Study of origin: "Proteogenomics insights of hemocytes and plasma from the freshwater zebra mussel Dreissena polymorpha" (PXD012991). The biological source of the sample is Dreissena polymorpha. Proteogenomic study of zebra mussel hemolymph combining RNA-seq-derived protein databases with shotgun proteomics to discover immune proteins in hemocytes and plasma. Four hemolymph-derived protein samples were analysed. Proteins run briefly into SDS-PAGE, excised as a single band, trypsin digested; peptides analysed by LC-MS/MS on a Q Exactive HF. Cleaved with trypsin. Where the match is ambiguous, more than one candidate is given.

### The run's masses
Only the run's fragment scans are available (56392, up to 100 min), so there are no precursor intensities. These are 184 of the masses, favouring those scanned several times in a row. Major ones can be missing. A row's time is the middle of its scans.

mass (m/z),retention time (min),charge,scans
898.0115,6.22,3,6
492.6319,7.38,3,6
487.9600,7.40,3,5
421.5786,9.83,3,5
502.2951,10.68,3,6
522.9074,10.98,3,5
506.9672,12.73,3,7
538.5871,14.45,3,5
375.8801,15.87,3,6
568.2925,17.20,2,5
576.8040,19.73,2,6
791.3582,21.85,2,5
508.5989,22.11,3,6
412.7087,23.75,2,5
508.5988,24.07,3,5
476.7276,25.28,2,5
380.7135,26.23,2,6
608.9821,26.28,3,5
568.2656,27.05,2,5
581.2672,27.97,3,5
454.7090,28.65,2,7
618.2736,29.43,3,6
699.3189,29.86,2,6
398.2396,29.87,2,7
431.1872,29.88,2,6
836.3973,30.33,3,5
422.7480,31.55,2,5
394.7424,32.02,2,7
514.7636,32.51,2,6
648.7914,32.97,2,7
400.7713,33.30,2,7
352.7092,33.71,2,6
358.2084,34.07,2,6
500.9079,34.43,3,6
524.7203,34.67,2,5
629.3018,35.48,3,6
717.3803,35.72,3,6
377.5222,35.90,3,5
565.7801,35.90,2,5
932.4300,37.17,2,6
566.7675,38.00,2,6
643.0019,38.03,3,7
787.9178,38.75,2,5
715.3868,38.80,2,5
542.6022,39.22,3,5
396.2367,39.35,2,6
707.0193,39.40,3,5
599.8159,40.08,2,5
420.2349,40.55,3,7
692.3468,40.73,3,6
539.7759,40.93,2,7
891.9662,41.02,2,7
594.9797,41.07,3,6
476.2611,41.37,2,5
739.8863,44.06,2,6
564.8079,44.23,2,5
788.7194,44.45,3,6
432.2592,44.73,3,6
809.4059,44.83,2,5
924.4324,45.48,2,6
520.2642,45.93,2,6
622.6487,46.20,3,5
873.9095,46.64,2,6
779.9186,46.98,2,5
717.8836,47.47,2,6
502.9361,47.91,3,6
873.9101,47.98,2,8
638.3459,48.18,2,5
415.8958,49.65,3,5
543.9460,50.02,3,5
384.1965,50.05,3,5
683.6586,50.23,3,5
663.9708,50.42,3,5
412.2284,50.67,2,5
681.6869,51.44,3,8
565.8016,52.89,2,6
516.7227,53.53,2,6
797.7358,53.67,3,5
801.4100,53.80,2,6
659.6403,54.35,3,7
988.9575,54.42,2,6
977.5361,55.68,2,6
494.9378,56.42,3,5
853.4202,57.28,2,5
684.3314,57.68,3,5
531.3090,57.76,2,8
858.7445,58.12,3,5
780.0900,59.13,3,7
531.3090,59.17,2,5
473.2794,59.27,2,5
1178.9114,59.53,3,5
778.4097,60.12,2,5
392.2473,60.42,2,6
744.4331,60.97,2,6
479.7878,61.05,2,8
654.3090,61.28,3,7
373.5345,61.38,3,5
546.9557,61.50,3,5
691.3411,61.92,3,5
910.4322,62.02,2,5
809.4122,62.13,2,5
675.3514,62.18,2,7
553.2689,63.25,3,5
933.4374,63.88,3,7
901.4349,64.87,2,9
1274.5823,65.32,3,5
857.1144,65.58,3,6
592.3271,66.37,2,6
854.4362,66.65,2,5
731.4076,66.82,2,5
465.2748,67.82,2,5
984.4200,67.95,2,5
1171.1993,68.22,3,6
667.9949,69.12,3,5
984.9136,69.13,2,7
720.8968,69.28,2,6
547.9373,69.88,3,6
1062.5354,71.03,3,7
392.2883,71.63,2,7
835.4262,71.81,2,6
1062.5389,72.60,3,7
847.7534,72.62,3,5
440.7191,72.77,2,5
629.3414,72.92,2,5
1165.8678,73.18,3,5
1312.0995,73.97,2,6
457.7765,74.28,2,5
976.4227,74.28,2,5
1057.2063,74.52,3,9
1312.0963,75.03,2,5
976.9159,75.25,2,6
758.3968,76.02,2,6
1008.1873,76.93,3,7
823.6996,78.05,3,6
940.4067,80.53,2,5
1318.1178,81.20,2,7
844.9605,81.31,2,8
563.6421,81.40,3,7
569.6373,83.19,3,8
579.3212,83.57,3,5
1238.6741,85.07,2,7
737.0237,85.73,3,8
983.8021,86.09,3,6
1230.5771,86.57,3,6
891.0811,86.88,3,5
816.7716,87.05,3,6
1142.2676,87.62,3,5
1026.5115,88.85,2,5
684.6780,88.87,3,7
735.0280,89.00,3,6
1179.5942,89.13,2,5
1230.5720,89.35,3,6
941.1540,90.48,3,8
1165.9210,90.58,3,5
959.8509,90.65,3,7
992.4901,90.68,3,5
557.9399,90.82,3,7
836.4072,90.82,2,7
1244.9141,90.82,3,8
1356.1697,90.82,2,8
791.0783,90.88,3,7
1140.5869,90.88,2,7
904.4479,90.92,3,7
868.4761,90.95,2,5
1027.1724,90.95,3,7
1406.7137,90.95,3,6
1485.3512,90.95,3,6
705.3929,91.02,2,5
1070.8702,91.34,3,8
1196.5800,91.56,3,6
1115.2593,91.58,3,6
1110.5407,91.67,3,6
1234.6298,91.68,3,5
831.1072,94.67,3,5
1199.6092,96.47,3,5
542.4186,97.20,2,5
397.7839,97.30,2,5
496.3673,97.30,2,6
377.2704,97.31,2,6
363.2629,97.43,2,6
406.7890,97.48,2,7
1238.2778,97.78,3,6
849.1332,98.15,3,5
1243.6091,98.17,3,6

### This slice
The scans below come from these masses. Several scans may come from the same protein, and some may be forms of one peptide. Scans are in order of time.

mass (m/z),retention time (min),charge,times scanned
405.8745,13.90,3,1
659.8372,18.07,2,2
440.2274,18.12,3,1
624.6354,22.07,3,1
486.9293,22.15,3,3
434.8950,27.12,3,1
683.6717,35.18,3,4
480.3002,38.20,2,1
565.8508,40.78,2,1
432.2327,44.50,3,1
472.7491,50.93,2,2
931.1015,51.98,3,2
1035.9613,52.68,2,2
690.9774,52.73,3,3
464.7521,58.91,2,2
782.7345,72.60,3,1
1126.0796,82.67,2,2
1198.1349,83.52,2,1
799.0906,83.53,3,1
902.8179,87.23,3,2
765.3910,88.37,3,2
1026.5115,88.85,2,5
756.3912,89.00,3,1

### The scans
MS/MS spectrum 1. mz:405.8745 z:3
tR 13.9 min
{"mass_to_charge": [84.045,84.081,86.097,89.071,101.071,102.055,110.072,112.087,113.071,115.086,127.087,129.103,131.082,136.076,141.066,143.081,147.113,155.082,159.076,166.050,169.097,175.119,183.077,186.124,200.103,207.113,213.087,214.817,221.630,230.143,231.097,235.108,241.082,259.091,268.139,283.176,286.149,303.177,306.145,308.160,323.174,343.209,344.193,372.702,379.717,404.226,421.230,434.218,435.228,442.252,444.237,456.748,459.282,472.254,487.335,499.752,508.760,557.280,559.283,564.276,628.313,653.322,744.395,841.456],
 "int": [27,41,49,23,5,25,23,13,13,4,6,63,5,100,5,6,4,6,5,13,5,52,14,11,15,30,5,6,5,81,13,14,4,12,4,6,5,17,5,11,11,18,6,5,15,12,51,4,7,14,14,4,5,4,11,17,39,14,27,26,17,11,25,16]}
What each peak is: y1 (175.119); y3 (459.282); y3^2 (230.143); y5^2 (323.174); y6^2 (379.717); y7^2 (444.237); y8^2 (508.760); b2 (200.103); y3-17 (442.252); y3-17^2 (221.630); y4-17 (557.280); y5-17 (628.313); y7-18^2 (435.228); y8-18^2 (499.752); y9-17^2 (564.276); b2-17 (183.077); imm. E-18 (84.045); imm. L/I (86.097); imm. Q (101.071); imm. E (102.055); imm. R-17 (112.087)
Best candidate: AQEEIADQRR - confident, 99%

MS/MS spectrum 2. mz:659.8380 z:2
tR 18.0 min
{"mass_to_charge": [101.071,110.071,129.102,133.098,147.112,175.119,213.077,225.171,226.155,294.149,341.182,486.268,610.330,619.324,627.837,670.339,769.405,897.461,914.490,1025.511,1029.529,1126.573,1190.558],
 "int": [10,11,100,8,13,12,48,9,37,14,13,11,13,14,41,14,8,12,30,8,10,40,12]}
What each peak is: y1 (147.112); y2 (294.149); y10 (1190.558); b2 (226.155); b3 (341.182); b6 (670.339); b7 (769.405); b8 (897.461); b9 (1025.511); y1-18 (129.102); y4-64 (486.268); y8-64 (914.490); y10-64 (1126.573); prec-64^2 (627.837); imm. Q (101.071)
Best candidate: KPDSIEVQQM[Oxidation]K - confident, 99%

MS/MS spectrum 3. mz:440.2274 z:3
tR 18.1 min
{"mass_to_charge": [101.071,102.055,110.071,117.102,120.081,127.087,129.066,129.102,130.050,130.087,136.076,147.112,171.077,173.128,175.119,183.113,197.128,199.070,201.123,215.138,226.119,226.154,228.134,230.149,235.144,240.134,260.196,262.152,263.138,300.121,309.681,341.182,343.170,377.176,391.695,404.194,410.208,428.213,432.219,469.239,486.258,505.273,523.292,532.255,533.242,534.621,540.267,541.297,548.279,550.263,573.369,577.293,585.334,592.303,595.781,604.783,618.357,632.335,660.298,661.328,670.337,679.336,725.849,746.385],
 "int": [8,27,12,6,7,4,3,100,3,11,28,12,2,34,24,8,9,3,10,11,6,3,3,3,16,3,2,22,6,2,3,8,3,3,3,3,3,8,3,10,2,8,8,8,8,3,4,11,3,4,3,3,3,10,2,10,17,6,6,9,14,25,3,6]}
Same neutral mass as scan 2, at another charge and at about the same time. The peaks in common include that scan's b2, b3, b6 and y1.
What each peak is: y1 (147.112); y4 (550.263); y10^2 (595.781); b2 (226.154); b3 (341.182); b4 (428.213); b5 (541.297); b6 (670.337); y1-18 (129.102); y1-17 (130.087); y2-64 (230.149); y3-18 (404.194); y4-18 (532.255); y4-17 (533.242); y5-64 (585.334); imm. Q (101.071); imm. E (102.055)
Best candidate: KPDSIEVQQM[Oxidation]K - confident, 99%

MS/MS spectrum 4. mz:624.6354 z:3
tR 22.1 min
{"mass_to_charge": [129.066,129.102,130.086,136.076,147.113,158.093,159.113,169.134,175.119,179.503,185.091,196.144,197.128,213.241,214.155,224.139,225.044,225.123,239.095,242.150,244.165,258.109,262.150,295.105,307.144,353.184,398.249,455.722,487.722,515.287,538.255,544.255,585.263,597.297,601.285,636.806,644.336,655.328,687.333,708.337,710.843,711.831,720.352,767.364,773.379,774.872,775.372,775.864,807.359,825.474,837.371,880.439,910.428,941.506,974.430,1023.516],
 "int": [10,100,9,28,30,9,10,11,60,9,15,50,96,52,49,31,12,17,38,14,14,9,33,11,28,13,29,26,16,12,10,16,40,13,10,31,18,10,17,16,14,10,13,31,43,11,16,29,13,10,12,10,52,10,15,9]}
What each peak is: y1 (175.119); y5 (708.337); y6 (837.371); y7 (974.430); y7^2 (487.722); y8^2 (544.255); y9^2 (601.285); y10^2 (636.806); y11^2 (687.333); b2 (242.150); b12^2 (711.831); b13^2 (775.864); y1-17 (158.093); y5-64 (644.336); y6-64 (773.379); y7-64^2 (455.722); y8-64 (1023.516); y11-64^2 (655.328); y13-17^2 (807.359); b2-18 (224.139); b2-17 (225.123); b3-17 (353.184); b7-18 (767.364); b8-18 (880.439); a2 (214.155)
Best candidate: QLQETANLHEEEKM[Oxidation]R - confident, 99%

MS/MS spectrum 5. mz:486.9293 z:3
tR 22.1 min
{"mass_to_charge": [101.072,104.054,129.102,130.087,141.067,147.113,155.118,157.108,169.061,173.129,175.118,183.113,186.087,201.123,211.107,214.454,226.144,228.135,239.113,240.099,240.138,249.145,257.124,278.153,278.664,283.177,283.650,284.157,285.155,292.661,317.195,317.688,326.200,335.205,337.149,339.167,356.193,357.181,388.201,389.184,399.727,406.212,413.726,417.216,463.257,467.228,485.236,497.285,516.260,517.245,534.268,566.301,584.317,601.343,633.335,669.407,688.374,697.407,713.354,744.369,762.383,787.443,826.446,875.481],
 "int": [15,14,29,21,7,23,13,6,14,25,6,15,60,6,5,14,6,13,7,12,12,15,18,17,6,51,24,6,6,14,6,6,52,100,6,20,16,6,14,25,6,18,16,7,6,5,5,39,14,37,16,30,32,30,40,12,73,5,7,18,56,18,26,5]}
What each peak is: y1 (147.113); y2 (278.153); y3 (406.212); y4 (534.268); y5 (633.335); y6 (762.383); y7 (875.481); b4 (497.285); b4^2 (249.145); b5 (584.317); b5^2 (292.661); b6 (697.407); b7 (826.446); b7^2 (413.726); b8^2 (463.257); y1-18 (129.102); y1-17 (130.087); y3-18 (388.201); y3-17 (389.184); y4-18 (516.260); y4-17 (517.245); y6-18 (744.369); b4-18^2 (240.138); b5-18 (566.301); a6 (669.407); int(VQQ) (356.193); int(EVQQ) (485.236); imm. Q (101.072); imm. M (104.054)
Best candidate: RKPDSIEVQQMK - confident, 99%

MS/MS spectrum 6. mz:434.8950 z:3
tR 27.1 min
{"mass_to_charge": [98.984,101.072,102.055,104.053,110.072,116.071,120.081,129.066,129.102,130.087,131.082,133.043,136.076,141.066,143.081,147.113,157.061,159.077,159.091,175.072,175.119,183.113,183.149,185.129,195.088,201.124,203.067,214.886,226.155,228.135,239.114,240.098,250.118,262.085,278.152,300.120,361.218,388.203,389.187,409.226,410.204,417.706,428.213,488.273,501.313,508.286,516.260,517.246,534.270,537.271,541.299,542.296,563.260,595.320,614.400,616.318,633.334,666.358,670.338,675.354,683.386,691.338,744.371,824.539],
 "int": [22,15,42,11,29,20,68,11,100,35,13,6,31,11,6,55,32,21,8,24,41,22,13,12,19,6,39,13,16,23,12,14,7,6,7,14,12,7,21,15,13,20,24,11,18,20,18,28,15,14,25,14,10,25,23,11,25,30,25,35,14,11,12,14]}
Against scan 3, this peptide measures about 16.00 Da lighter. The peaks in common include scan 3's b2, b4, b5, b6 and y1. Shifted by that mass: scan 3's y4 to 534.270.
What each peak is: y1 (147.113); y2 (278.152); y4 (534.270); y5 (633.334); b2 (226.155); b4 (428.213); b5 (541.299); b6 (670.338); y1-18 (129.102); y1-17 (130.087); y3-18 (388.203); y3-17 (389.187); y4-18 (516.260); y4-17 (517.246); y5-17 (616.318); y6-18 (744.371); b4-18 (410.204); int(PDS) (300.120); imm. Q (101.072); imm. E (102.055); imm. M (104.053)
Best candidate: KPDSIEVQQMK - confident, 99%

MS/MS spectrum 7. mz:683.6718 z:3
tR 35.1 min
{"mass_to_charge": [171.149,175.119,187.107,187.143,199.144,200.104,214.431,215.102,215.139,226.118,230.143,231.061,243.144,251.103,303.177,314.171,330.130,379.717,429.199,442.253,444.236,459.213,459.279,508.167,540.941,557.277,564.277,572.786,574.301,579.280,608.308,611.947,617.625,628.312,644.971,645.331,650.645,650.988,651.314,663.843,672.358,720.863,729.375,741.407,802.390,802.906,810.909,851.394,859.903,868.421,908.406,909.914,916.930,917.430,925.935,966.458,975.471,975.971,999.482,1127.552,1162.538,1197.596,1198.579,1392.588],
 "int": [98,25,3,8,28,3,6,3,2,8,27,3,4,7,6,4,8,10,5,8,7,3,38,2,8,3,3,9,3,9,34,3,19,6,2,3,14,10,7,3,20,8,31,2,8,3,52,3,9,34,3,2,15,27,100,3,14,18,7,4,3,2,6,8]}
Against scan 1, the neutral mass is about 833.39 Da heavier. Recurring here: that scan's y1, y3, y3^2, y6^2 and y7^2.
What each peak is: y1 (175.119); y3 (459.279); y3^2 (230.143); y4 (574.301); y6^2 (379.717); y7^2 (444.236); y9^2 (572.786); y10^2 (608.308); y11^2 (672.358); y12^2 (729.375); y13^2 (810.909); y14^2 (868.421); y14^3 (579.280); y15^2 (925.935); y15^3 (617.625); y16^2 (975.471); y16^3 (650.645); b2 (199.144); b3 (314.171); b4 (429.199); b10 (1162.538); b15^2 (859.903); y3-17 (442.253); y4-17 (557.277); y5-17 (628.312); y6-17 (741.407); y8-17 (999.482); y9-17 (1127.552); y9-17^2 (564.277); y10-18 (1197.596); y10-17 (1198.579); y11-17^2 (663.843); y12-17^2 (720.863); y13-17^2 (802.390); y15-18^2 (916.930); y15-17^2 (917.430); y16-18^2 (966.458); a2 (171.149); int(VD-28) (187.107); int(AQ) (200.104); int(VD) (215.102); int(DD) (231.061); int(NK) (243.144); int(VDD) (330.130); int(DDYN) (508.167); y16^2 M+1 (975.971)
Best candidate: VVDDYNKAQEEIADQRR - confident, 99%

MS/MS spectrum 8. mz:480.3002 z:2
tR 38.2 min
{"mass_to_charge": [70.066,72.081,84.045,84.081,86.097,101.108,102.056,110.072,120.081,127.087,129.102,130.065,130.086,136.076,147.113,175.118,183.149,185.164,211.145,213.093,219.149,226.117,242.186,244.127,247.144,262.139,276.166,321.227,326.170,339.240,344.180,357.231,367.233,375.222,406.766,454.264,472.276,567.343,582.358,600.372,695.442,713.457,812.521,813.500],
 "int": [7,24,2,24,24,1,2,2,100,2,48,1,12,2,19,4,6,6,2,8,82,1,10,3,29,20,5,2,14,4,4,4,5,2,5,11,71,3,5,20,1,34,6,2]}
What each peak is: y1 (147.113); y2 (262.139); y3 (375.222); y4 (472.276); y5 (600.372); y6 (713.457); y6^2 (357.231); y7 (812.521); y7^2 (406.766); b2 (247.144); y1-18 (129.102); y1-17 (130.086); y2-18 (244.127); y4-18 (454.264); y5-18 (582.358); y6-18 (695.442); a2 (219.149); int(PI-28) (183.149); int(PI) (211.145); int(IK) (242.186); int(PID) (326.170); int(IKP) (339.240); imm. P (70.066); imm. V (72.081); imm. K-17 (84.081); imm. L/I (86.097); imm. K (101.108); imm. F (120.081)
Best candidate: FVIKPIDK - confident, 99%

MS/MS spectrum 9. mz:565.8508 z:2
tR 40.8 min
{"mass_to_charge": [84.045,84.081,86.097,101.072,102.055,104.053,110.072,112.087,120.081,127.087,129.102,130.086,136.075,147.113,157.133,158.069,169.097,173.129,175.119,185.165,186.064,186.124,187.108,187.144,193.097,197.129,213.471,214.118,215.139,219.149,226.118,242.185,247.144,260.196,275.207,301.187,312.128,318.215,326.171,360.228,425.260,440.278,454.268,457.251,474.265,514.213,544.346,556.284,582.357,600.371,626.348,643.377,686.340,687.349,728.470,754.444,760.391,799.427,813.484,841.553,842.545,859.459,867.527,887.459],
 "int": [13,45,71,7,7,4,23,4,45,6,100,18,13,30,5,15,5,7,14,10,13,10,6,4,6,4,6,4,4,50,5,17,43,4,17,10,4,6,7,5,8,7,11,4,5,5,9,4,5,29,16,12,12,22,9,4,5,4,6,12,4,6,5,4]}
Compared with scan 8, this peptide measures about 171.10 Da heavier. Shared peaks include scan 8's b2 and y1. Shifted by that mass: scan 8's y4 to 643.377 (y5 here).
What each peak is: y1 (147.113); y2 (318.215); y5 (643.377); b2 (247.144); b3 (360.228); b7 (813.484); y1-18 (129.102); y1-17 (130.086); y2-17 (301.187); y5-17 (626.348); y6-17 (754.444); y7-17 (867.527); a2 (219.149); int(PID) (326.171); int(KPID) (454.268); imm. K-17 (84.081); imm. L/I (86.097); imm. F (120.081)
Best candidate: FVIKPIDK[Carbamyl]K - leaning, 75% or FVIK[Carbamyl]PIDKK - doubtful, 15%

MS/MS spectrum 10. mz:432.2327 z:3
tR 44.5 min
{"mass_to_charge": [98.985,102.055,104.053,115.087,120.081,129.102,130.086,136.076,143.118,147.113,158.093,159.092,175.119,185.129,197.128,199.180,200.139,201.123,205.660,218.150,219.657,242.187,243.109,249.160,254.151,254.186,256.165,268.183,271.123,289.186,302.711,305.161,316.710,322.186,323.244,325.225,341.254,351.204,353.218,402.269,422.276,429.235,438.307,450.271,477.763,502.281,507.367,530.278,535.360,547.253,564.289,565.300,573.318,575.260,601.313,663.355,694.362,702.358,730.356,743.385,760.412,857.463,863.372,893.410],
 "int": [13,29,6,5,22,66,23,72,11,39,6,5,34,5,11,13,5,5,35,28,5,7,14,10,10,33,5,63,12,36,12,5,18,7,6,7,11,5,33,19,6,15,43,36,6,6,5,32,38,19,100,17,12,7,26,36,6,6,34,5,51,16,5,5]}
What each peak is: y1 (147.113); y2 (218.150); y3 (289.186); y4 (402.269); b3^2 (201.123); b4 (530.278); b5 (601.313); b6 (730.356); b7 (893.410); y1-18 (129.102); y1-17 (130.086); y2-18 (200.139); y10-18^2 (573.318); b2-17 (271.123); a4 (502.281); a6 (702.358); int(LAA) (256.165); imm. E (102.055); imm. M (104.053); imm. Y (136.076)
Best candidate: MRLEAEYLAAK - confident, 99%
Likely co-fragmented peptide: LKVPPPVNQFR [z=3] - y1 (175.119); b2 (242.187); y2 (322.186); b3 (341.254); b4 (438.307); b5 (535.360); y4 (564.289); y5 (663.355); y6 (760.412); y7 (857.463)

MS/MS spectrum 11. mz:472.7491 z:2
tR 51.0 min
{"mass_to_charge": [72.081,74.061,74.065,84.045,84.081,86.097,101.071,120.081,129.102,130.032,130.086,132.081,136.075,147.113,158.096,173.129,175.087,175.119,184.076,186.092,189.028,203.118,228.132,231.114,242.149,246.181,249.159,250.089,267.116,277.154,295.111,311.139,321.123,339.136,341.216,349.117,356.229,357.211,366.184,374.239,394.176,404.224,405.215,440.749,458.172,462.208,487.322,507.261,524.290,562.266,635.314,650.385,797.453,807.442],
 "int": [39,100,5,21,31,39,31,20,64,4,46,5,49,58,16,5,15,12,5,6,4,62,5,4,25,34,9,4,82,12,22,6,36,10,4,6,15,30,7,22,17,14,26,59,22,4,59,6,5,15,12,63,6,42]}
What each peak is: y1 (147.113); y2 (246.181); y3 (374.239); y4 (487.322); y5 (650.385); y6 (797.453); b2 (295.111); b3 (458.172); y1-18 (129.102); y1-17 (130.086); y3-18 (356.229); y3-17 (357.211); b2-64 (231.114); b3-64 (394.176); b4-64 (507.261); b5-64 (635.314); a2 (267.116); prec-64^2 (440.749); int(QV) (228.132); int(LQ) (242.149); int(YL-28) (249.159); int(YL) (277.154); int(FY) (311.139); int(LQV) (341.216); int(YLQ) (405.215); imm. V (72.081); imm. Q-17 (84.045); imm. K-17 (84.081); imm. L/I (86.097); imm. Q (101.071); imm. F (120.081); imm. Y (136.075)
Best candidate: M[Oxidation]FYLQVK - confident, 99%

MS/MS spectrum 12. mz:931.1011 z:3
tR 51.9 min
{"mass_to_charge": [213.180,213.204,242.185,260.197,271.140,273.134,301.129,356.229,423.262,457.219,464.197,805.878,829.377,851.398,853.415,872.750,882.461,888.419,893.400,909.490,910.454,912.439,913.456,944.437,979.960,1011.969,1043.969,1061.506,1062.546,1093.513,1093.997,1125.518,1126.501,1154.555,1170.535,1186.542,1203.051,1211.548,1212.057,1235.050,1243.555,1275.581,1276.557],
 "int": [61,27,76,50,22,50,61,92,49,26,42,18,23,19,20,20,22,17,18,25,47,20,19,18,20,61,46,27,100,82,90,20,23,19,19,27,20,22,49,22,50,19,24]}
What each peak is: y2 (260.197); y3 (423.262); y17^2 (1043.969); y18^2 (1125.518); y20^2 (1275.581); b2 (242.185); b3 (356.229); b14^2 (888.419); y17-64^2 (1011.969); y20-64^2 (1243.555); int(NWY) (464.197)
Best candidate: IKNWYAEHTSM[Oxidation]LREDAM[Oxidation]MEYLK - doubtful, 35% or IKNWYAEHTSMLREDAM[Oxidation]M[Oxidation]EYLK - doubtful, 30% or IKNWYAEHTSM[Oxidation]LREDAMM[Oxidation]EYLK - doubtful, 25%

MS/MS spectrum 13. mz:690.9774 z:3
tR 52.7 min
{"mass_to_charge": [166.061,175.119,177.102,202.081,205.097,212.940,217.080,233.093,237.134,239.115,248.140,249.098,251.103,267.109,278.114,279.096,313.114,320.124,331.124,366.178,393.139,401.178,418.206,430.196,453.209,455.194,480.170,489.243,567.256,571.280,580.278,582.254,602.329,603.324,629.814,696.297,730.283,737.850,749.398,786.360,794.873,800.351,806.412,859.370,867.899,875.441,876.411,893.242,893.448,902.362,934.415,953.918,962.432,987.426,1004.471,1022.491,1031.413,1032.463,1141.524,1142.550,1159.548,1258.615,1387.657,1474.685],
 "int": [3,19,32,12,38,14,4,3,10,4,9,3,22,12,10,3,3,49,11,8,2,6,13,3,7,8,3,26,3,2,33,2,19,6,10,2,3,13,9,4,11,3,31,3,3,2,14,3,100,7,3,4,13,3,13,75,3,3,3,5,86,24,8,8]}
What each peak is: y1 (175.119); y3 (418.206); y4 (489.243); y5 (602.329); y6 (749.398); y7 (806.412); y8 (893.448); y9 (1022.491); y10 (1159.548); y10^2 (580.278); y11 (1258.615); y11^2 (629.814); y12 (1387.657); y13 (1474.685); y13^2 (737.850); y14^2 (794.873); y15^2 (876.411); y17^2 (962.432); b2 (205.097); b3 (320.124); y3-17 (401.178); y8-18 (875.441); y9-18 (1004.471); y10-18 (1141.524); y10-18^2 (571.280); y14-17^2 (786.360); y15-17^2 (867.899); y17-17^2 (953.918); b9-18 (1031.413); a2 (177.102); int(NS) (202.081); int(SE) (217.080); int(VH) (237.134); int(HE-28) (239.115); int(HE-18) (249.098); int(DY-28) (251.103); int(HE) (267.109); int(YN) (278.114); int(DY) (279.096); int(NSE-18) (313.114); int(NSE) (331.124); int(EVH) (366.178); int(DYN) (393.139); int(NSEV) (430.196); int(SEVH) (453.209); int(DYNS) (480.170)
Best candidate: FGDYNSEVHESGFLANER - confident, 99%

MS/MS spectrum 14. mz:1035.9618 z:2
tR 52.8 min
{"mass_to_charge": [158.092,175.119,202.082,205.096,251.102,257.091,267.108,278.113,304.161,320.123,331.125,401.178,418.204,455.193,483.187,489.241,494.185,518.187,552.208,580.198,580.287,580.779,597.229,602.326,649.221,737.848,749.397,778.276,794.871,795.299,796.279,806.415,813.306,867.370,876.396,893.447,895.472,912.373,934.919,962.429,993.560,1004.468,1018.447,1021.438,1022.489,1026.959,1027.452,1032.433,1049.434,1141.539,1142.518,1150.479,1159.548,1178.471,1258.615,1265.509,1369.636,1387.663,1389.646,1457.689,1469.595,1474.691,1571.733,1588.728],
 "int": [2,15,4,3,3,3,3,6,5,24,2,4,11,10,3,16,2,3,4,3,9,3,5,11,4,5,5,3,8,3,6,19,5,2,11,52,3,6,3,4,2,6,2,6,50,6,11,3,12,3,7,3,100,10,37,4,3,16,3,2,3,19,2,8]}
Same neutral mass as scan 13, in a different charge state and at about the same time. Recurring here: scan 13's y10, y11, y12, y13, y13^2, y14^2, y15^2 and y17^2.
What each peak is: y1 (175.119); y2 (304.161); y3 (418.204); y4 (489.241); y5 (602.326); y6 (749.397); y7 (806.415); y8 (893.447); y9 (1022.489); y10 (1159.548); y11 (1258.615); y12 (1387.663); y13 (1474.691); y13^2 (737.848); y14 (1588.728); y14^2 (794.871); y15^2 (876.396); y17^2 (962.429); b2 (205.096); b3 (320.123); b4 (483.187); b5 (597.229); b7 (813.306); b8 (912.373); b9 (1049.434); b10 (1178.471); b11 (1265.509); b13 (1469.595); y1-17 (158.092); y3-17 (401.178); y10-18 (1141.539); y10-17 (1142.518); y12-18 (1369.636); b5-17 (580.198); b7-18 (795.299); b7-17 (796.279); a4 (455.193); a9 (1021.438); a10 (1150.479); prec-18^2 (1026.959); prec-17^2 (1027.452); int(NS) (202.082); int(HE) (267.108); int(YN) (278.113); int(NSE) (331.125); int(YNSE) (494.185)
Best candidate: FGDYNSEVHESGFLANER - confident, 99%

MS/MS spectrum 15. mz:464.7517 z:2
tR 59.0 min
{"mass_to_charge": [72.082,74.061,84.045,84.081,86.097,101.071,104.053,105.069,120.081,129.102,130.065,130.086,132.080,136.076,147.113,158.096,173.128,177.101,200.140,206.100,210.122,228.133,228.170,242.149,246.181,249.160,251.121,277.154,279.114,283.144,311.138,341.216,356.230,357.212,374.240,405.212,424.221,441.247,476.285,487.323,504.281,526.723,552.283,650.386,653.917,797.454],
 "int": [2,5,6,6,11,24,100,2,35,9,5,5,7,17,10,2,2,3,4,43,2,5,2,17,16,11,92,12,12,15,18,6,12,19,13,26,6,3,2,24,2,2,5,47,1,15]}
Compared with scan 11, this peptide measures about 15.99 Da lighter. The peaks in common include scan 11's y1, y2, y3, y4, y5 and y6. Shifted by that mass: scan 11's b2 to 279.114.
What each peak is: y1 (147.113); y2 (246.181); y3 (374.240); y4 (487.323); y5 (650.386); y6 (797.454); b2 (279.114); y1-18 (129.102); y1-17 (130.086); y2-18 (228.170); y3-18 (356.230); y3-17 (357.212); a2 (251.121); int(QV-28) (200.140); int(QV) (228.133); int(LQ) (242.149); int(YL-28) (249.160); int(YL) (277.154); int(FY-28) (283.144); int(FY) (311.138); int(LQV) (341.216); int(YLQ) (405.212); int(FYL) (424.221); int(YLQV) (504.281); int(FYLQ) (552.283); imm. V (72.082); imm. Q-17 (84.045); imm. K-17 (84.081); imm. L/I (86.097); imm. Q (101.071); imm. M (104.053); imm. F (120.081); imm. Y (136.076)
Best candidate: MFYLQVK - confident, 99%

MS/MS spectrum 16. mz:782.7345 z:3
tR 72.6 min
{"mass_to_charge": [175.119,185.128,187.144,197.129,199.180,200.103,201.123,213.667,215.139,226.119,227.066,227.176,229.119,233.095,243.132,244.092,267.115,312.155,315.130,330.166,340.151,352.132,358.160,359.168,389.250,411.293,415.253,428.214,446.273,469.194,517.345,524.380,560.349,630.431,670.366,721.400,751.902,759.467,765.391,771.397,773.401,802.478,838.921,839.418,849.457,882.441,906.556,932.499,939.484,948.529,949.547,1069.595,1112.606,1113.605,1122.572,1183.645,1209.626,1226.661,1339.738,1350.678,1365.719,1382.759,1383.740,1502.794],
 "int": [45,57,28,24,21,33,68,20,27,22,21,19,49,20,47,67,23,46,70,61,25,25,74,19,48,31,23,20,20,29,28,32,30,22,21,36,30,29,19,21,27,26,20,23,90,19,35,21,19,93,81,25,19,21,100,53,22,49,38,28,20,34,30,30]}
What each peak is: -
Best candidate: not identified

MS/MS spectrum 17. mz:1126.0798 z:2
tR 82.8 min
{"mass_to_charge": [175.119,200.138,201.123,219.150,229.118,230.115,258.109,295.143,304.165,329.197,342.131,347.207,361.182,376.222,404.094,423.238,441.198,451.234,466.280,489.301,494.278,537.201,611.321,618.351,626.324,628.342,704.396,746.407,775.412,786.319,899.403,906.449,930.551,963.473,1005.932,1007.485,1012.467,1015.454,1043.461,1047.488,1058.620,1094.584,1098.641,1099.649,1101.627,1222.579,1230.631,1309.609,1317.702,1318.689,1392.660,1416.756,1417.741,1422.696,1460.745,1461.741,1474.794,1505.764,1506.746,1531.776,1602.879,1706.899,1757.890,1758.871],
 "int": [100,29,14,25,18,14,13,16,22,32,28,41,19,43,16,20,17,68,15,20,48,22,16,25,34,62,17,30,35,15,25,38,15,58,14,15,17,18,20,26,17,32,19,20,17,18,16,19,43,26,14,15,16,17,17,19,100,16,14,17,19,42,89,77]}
What each peak is: y3 (376.222); y4 (489.301); y5 (618.351); y6 (746.407); y9 (1101.627); y11 (1317.702); y12 (1416.756); y13 (1531.776); y15 (1757.890); b2 (200.138); b3 (347.207); b4 (494.278); b12 (1392.660); b13 (1505.764); b3-18 (329.197); a4 (466.280); int(PED) (342.131); int(KFF) (423.238); int(PEDV) (441.198)
Best candidate: AKFFPEDVSEELIQEITQK - confident, 99%

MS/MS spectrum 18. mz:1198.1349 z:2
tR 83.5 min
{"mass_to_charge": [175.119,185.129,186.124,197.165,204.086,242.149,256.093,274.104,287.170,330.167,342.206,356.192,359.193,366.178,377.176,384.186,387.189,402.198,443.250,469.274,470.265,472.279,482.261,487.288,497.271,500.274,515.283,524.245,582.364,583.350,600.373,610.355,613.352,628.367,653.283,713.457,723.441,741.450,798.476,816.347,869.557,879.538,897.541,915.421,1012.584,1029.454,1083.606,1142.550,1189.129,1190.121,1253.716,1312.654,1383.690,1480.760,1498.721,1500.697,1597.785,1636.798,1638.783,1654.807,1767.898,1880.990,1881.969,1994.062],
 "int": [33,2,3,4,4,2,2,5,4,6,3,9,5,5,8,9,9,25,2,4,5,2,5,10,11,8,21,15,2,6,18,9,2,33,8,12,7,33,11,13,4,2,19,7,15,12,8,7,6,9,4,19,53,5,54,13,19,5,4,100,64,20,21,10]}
What each peak is: y1 (175.119); y3 (377.176); y4 (524.245); y5 (653.283); y6 (816.347); y7 (915.421); y8 (1029.454); y9 (1142.550); y11 (1312.654); y12 (1383.690); y13 (1498.721); y14 (1597.785); y15 (1654.807); y16 (1767.898); y17 (1880.990); y18 (1994.062); b2 (186.124); b3 (287.170); b4 (402.198); b5 (515.283); b6 (628.367); b7 (741.450); b8 (798.476); b9 (897.541); b11 (1083.606); b13 (1253.716); y15-18 (1636.798); b4-18 (384.186); b5-18 (497.271); b6-18 (610.355); b7-18 (723.441); b9-18 (879.538); a5 (487.288); a6 (600.373); a7 (713.457); prec-18^2 (1189.129); int(AL) (185.129); int(ALG) (242.149); int(GTD-18) (256.093); int(GTD) (274.104); int(TDL) (330.167); int(GTDL) (387.189); int(TDLL) (443.250)
Best candidate: KGTDLLLGVDALGLNVYEFSDR - confident, 99%

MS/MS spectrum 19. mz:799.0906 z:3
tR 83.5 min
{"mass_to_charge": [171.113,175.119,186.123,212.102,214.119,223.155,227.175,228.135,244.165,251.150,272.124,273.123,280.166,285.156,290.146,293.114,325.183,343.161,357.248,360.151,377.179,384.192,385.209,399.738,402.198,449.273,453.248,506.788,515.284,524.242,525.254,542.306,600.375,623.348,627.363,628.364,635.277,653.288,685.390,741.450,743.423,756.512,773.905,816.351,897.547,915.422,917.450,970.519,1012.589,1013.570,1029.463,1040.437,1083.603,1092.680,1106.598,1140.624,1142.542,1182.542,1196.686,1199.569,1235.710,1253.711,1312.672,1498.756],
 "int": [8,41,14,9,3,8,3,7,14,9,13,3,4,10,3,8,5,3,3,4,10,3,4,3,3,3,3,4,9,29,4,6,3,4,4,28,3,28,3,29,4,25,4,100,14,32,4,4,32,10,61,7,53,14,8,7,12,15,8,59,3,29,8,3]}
Same neutral mass as scan 18, in a different charge state and at about the same time. The peaks in common include scan 18's y1, y3, y4, y5, y6, y7, y8 and y9.
What each peak is: y1 (175.119); y2 (290.146); y3 (377.179); y4 (524.242); y5 (653.288); y6 (816.351); y7 (915.422); y8 (1029.463); y9 (1142.542); y10 (1199.569); b2 (186.123); b4 (402.198); b5 (515.284); b6 (628.364); b7 (741.450); b8^2 (399.738); b9 (897.547); b9^2 (449.273); b10^2 (506.788); b11 (1083.603); b11^2 (542.306); b12 (1196.686); b13 (1253.711); b13^2 (627.363); y3-17 (360.151); y5-18 (635.277); y10-17 (1182.542); b4-18 (384.192); b13-18 (1235.710); a6 (600.375); int(LG) (171.113); int(NV) (214.119); int(LL) (227.175); int(LN) (228.135); int(GVD) (272.124); int(GLN) (285.156); int(YE) (293.114); int(GVDA) (343.161); int(LGVD) (385.209)
Best candidate: KGTDLLLGVDALGLNVYEFSDR - confident, 99%

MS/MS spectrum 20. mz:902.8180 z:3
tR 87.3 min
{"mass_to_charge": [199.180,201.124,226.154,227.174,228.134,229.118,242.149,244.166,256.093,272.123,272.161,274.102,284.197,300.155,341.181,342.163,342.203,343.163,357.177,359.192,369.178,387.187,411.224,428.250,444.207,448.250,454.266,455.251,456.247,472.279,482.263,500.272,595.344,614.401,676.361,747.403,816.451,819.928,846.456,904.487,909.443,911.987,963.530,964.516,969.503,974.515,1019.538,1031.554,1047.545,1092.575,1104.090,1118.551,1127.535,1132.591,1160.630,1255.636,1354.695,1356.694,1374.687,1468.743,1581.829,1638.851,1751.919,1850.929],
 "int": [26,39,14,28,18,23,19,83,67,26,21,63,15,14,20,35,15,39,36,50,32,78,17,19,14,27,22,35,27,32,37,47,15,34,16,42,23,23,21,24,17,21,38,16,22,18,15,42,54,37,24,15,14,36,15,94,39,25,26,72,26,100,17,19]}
What each peak is: y2 (244.166); y5 (614.401); y7 (816.451); y8 (963.530); y8^2 (482.263); y9 (1092.575); y10 (1255.636); y11 (1354.695); y12 (1468.743); y13 (1581.829); y14 (1638.851); y14^2 (819.928); y15 (1751.919); y16^2 (911.987); y17^2 (969.503); y19^2 (1047.545); y20^2 (1104.090); y21^2 (1160.630); b3 (274.102); b4 (387.187); b5 (500.272); y2-18 (226.154); b3-18 (256.093); b4-18 (369.178); b6-18 (595.344); a4 (359.192); a5 (472.279); int(LL-28) (199.180); int(DL-28) (201.124); int(LL) (227.174); int(LN) (228.134); int(DL) (229.118); int(ALG) (242.149); int(GVD) (272.123); int(LLG) (284.197); int(DAL) (300.155); int(DLL) (342.203); int(GVDA) (343.163); int(DALG) (357.177)
Best candidate: GTDLLLGVDALGLNVYEFSDRLTPK - confident, 99%

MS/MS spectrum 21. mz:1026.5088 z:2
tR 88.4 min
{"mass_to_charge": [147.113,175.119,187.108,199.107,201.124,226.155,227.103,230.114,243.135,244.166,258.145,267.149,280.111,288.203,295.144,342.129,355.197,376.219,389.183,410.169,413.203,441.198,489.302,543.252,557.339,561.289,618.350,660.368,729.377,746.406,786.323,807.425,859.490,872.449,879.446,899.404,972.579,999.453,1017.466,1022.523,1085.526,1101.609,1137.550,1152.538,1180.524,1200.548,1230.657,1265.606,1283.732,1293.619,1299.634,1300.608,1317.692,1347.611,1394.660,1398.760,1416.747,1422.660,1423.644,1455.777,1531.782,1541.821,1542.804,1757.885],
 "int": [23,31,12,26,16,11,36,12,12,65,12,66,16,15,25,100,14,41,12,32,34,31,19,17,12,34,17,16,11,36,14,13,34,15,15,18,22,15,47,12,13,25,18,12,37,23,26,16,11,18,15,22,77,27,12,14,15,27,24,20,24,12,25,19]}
Against scan 17, the neutral mass is about 199.14 Da lighter. Shared peaks include that scan's y4, y5, y6, y9, y11, y12, y13 and y15. Moved by the same mass: scan 17's b4 to 295.144 (b2 here).
What each peak is: y1 (147.113); y3 (376.219); y4 (489.302); y5 (618.350); y6 (746.406); y7 (859.490); y8 (972.579); y9 (1101.609); y10 (1230.657); y11 (1317.692); y12 (1416.747); y13 (1531.782); y15 (1757.885); y15^2 (879.446); b2 (295.144); y2-17 (258.145); y6-17 (729.377); y12-18 (1398.760); a2 (267.149); int(PED) (342.129); int(PEDV) (441.198)
Best candidate: FFPEDVSEELIQEITQK - confident, 99%

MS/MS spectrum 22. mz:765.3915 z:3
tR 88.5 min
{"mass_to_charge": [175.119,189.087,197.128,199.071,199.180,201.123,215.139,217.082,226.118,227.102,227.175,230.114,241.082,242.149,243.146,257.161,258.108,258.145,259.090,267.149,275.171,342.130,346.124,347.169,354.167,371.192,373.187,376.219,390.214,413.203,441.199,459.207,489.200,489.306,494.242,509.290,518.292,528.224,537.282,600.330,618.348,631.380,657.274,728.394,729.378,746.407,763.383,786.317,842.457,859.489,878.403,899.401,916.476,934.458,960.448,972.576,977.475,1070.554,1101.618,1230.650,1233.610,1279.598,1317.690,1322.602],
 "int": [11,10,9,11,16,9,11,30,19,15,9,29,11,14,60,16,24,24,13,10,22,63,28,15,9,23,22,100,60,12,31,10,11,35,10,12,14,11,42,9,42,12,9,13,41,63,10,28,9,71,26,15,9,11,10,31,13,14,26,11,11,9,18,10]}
Relative to scan 17, the neutral mass is about 43.01 Da heavier. The peaks in common include that scan's y3, y4, y5, y6, y9 and y11. Shifted by that mass: scan 17's b2 to 243.146, b3 to 390.214, b4 to 537.282.
What each peak is: y2 (275.171); y3 (376.219); y4 (489.306); y5 (618.348); y6 (746.407); y7 (859.489); y8 (972.576); y9 (1101.618); y10 (1230.650); y11 (1317.690); b2 (243.146); b3 (390.214); b4 (537.282); b6 (763.383); b7 (878.403); b8 (977.475); b11 (1322.602); y2-18 (257.161); y2-17 (258.145); y5-18 (600.330); y6-18 (728.394); y6-17 (729.378); y7-17 (842.457); b2-17 (226.118); b3-17 (373.187); b8-17 (960.448); a4 (509.290); int(SE-28) (189.087); int(IT-18) (197.128); int(SE-18) (199.071); int(LI-28) (199.180); int(IT) (215.139); int(SE) (217.082); int(PE) (227.102); int(LI) (227.175); int(TQ) (230.114); int(IQ) (242.149); int(QE) (258.108); int(PED) (342.130); int(SEE) (346.124); int(IQE) (371.192); int(PEDV) (441.199); int(SEEL) (459.207); int(FPED) (489.200); int(PEDVSE) (657.274)
Best candidate: AK[Carbamyl]FFPEDVSEELIQEITQK - tentative, 55% or [Carbamyl]-AKFFPEDVSEELIQEITQK - doubtful, 30%

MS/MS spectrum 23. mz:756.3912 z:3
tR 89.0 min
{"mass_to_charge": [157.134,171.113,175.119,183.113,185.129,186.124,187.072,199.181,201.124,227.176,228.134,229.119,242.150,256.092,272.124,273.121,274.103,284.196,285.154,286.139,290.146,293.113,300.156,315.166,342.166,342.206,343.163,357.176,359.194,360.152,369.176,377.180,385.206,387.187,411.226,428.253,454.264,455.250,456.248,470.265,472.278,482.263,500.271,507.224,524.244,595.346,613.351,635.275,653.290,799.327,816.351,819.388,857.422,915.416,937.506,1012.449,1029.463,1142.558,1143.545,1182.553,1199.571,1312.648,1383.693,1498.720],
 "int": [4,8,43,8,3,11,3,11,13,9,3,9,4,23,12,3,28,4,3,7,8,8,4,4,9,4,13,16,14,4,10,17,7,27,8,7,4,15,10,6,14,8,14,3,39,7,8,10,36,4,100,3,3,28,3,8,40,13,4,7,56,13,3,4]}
Relative to scan 19, this peptide measures about 128.10 Da lighter. The peaks in common include scan 19's y3, y4, y5, y6, y7, y8, y9 and y10. Moved by the same mass: scan 19's b4 to 274.103 (b3 here), b5 to 387.187 (b4 here), b6 to 500.271 (b5 here), b7 to 613.351 (b6 here).
What each peak is: y1 (175.119); y2 (290.146); y3 (377.180); y4 (524.244); y5 (653.290); y6 (816.351); y7 (915.416); y8 (1029.463); y9 (1142.558); y10 (1199.571); y11 (1312.648); y12 (1383.693); y13 (1498.720); b3 (274.103); b4 (387.187); b5 (500.271); b6 (613.351); y2-17 (273.121); y3-17 (360.152); y4-17 (507.224); y5-18 (635.275); y6-17 (799.327); y10-17 (1182.553); y15-17^2 (819.388); b3-18 (256.092); b4-18 (369.176); b5-18 (482.263); b6-18 (595.346); b10-18 (937.506); a4 (359.194); a5 (472.278); int(AL-28) (157.134); int(LG) (171.113); int(AL) (185.129); int(DA) (187.072); int(LL-28) (199.181); int(DL-28) (201.124); int(LL) (227.176); int(LN) (228.134); int(DL) (229.119); int(ALG) (242.150); int(GVD) (272.124); int(LLG) (284.196); int(GLN) (285.154); int(VDA) (286.139); int(YE) (293.113); int(DAL) (300.156); int(GVDA) (343.163); int(DALG) (357.176); int(LGVD) (385.206)
Best candidate: GTDLLLGVDALGLNVYEFSDR - confident, 99%

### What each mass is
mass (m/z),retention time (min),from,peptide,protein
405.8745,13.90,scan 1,AQEEIADQRR,FERM domain-containing protein (A0A9D4CQT9)
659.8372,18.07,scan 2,KPDSIEVQQM[Oxidation]K,FERM domain-containing protein (A0A9D4CQT9)
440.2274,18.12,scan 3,KPDSIEVQQM[Oxidation]K,FERM domain-containing protein (A0A9D4CQT9)
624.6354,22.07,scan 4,QLQETANLHEEEKM[Oxidation]R,FERM domain-containing protein (A0A9D4CQT9)
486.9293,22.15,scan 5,RKPDSIEVQQMK,FERM domain-containing protein (A0A9D4CQT9)
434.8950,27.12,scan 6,KPDSIEVQQMK,FERM domain-containing protein (A0A9D4CQT9)
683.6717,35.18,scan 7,VVDDYNKAQEEIADQRR,FERM domain-containing protein (A0A9D4CQT9)
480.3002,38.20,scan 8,FVIKPIDK,FERM domain-containing protein (A0A9D4CQT9)
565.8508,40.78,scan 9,FVIKPIDK[Carbamyl]K (site uncertain),FERM domain-containing protein (A0A9D4CQT9)
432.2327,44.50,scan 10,MRLEAEYLAAK,FERM domain-containing protein (A0A9D4CQT9)
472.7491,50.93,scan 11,M[Oxidation]FYLQVK,FERM domain-containing protein (A0A9D4CQT9)
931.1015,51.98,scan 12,IKNWYAEHTSM[Oxidation]LREDAM[Oxidation]MEYLK (site uncertain),FERM domain-containing protein (A0A9D4CQT9)
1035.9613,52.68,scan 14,FGDYNSEVHESGFLANER,FERM domain-containing protein (A0A9D4CQT9)
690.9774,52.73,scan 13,FGDYNSEVHESGFLANER,FERM domain-containing protein (A0A9D4CQT9)
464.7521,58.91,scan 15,MFYLQVK,FERM domain-containing protein (A0A9D4CQT9)
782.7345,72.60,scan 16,unknown,-
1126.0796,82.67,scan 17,AKFFPEDVSEELIQEITQK,FERM domain-containing protein (A0A9D4CQT9)
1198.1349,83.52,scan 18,KGTDLLLGVDALGLNVYEFSDR,FERM domain-containing protein (A0A9D4CQT9)
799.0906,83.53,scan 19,KGTDLLLGVDALGLNVYEFSDR,FERM domain-containing protein (A0A9D4CQT9)
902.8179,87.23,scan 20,GTDLLLGVDALGLNVYEFSDRLTPK,FERM domain-containing protein (A0A9D4CQT9)
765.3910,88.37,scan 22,AK[Carbamyl]FFPEDVSEELIQEITQK (site uncertain),FERM domain-containing protein (A0A9D4CQT9)
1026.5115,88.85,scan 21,FFPEDVSEELIQEITQK,FERM domain-containing protein (A0A9D4CQT9)
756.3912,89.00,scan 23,GTDLLLGVDALGLNVYEFSDR,FERM domain-containing protein (A0A9D4CQT9)

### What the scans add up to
- Scans 1, 2, 3, 4, 5, 6, 7, 8, 9, 10, 11, 12, 13, 14, 15, 17, 18, 19, 20, 21, 22 and 23: 16 peptides of FERM domain-containing protein (DPMN_055454, A0A9D4CQT9). These scans cover residues 82-107, 134-151, 172-193, 212-237, 255-263, 295-306, 371-387 and 395-418 of its 566 residues.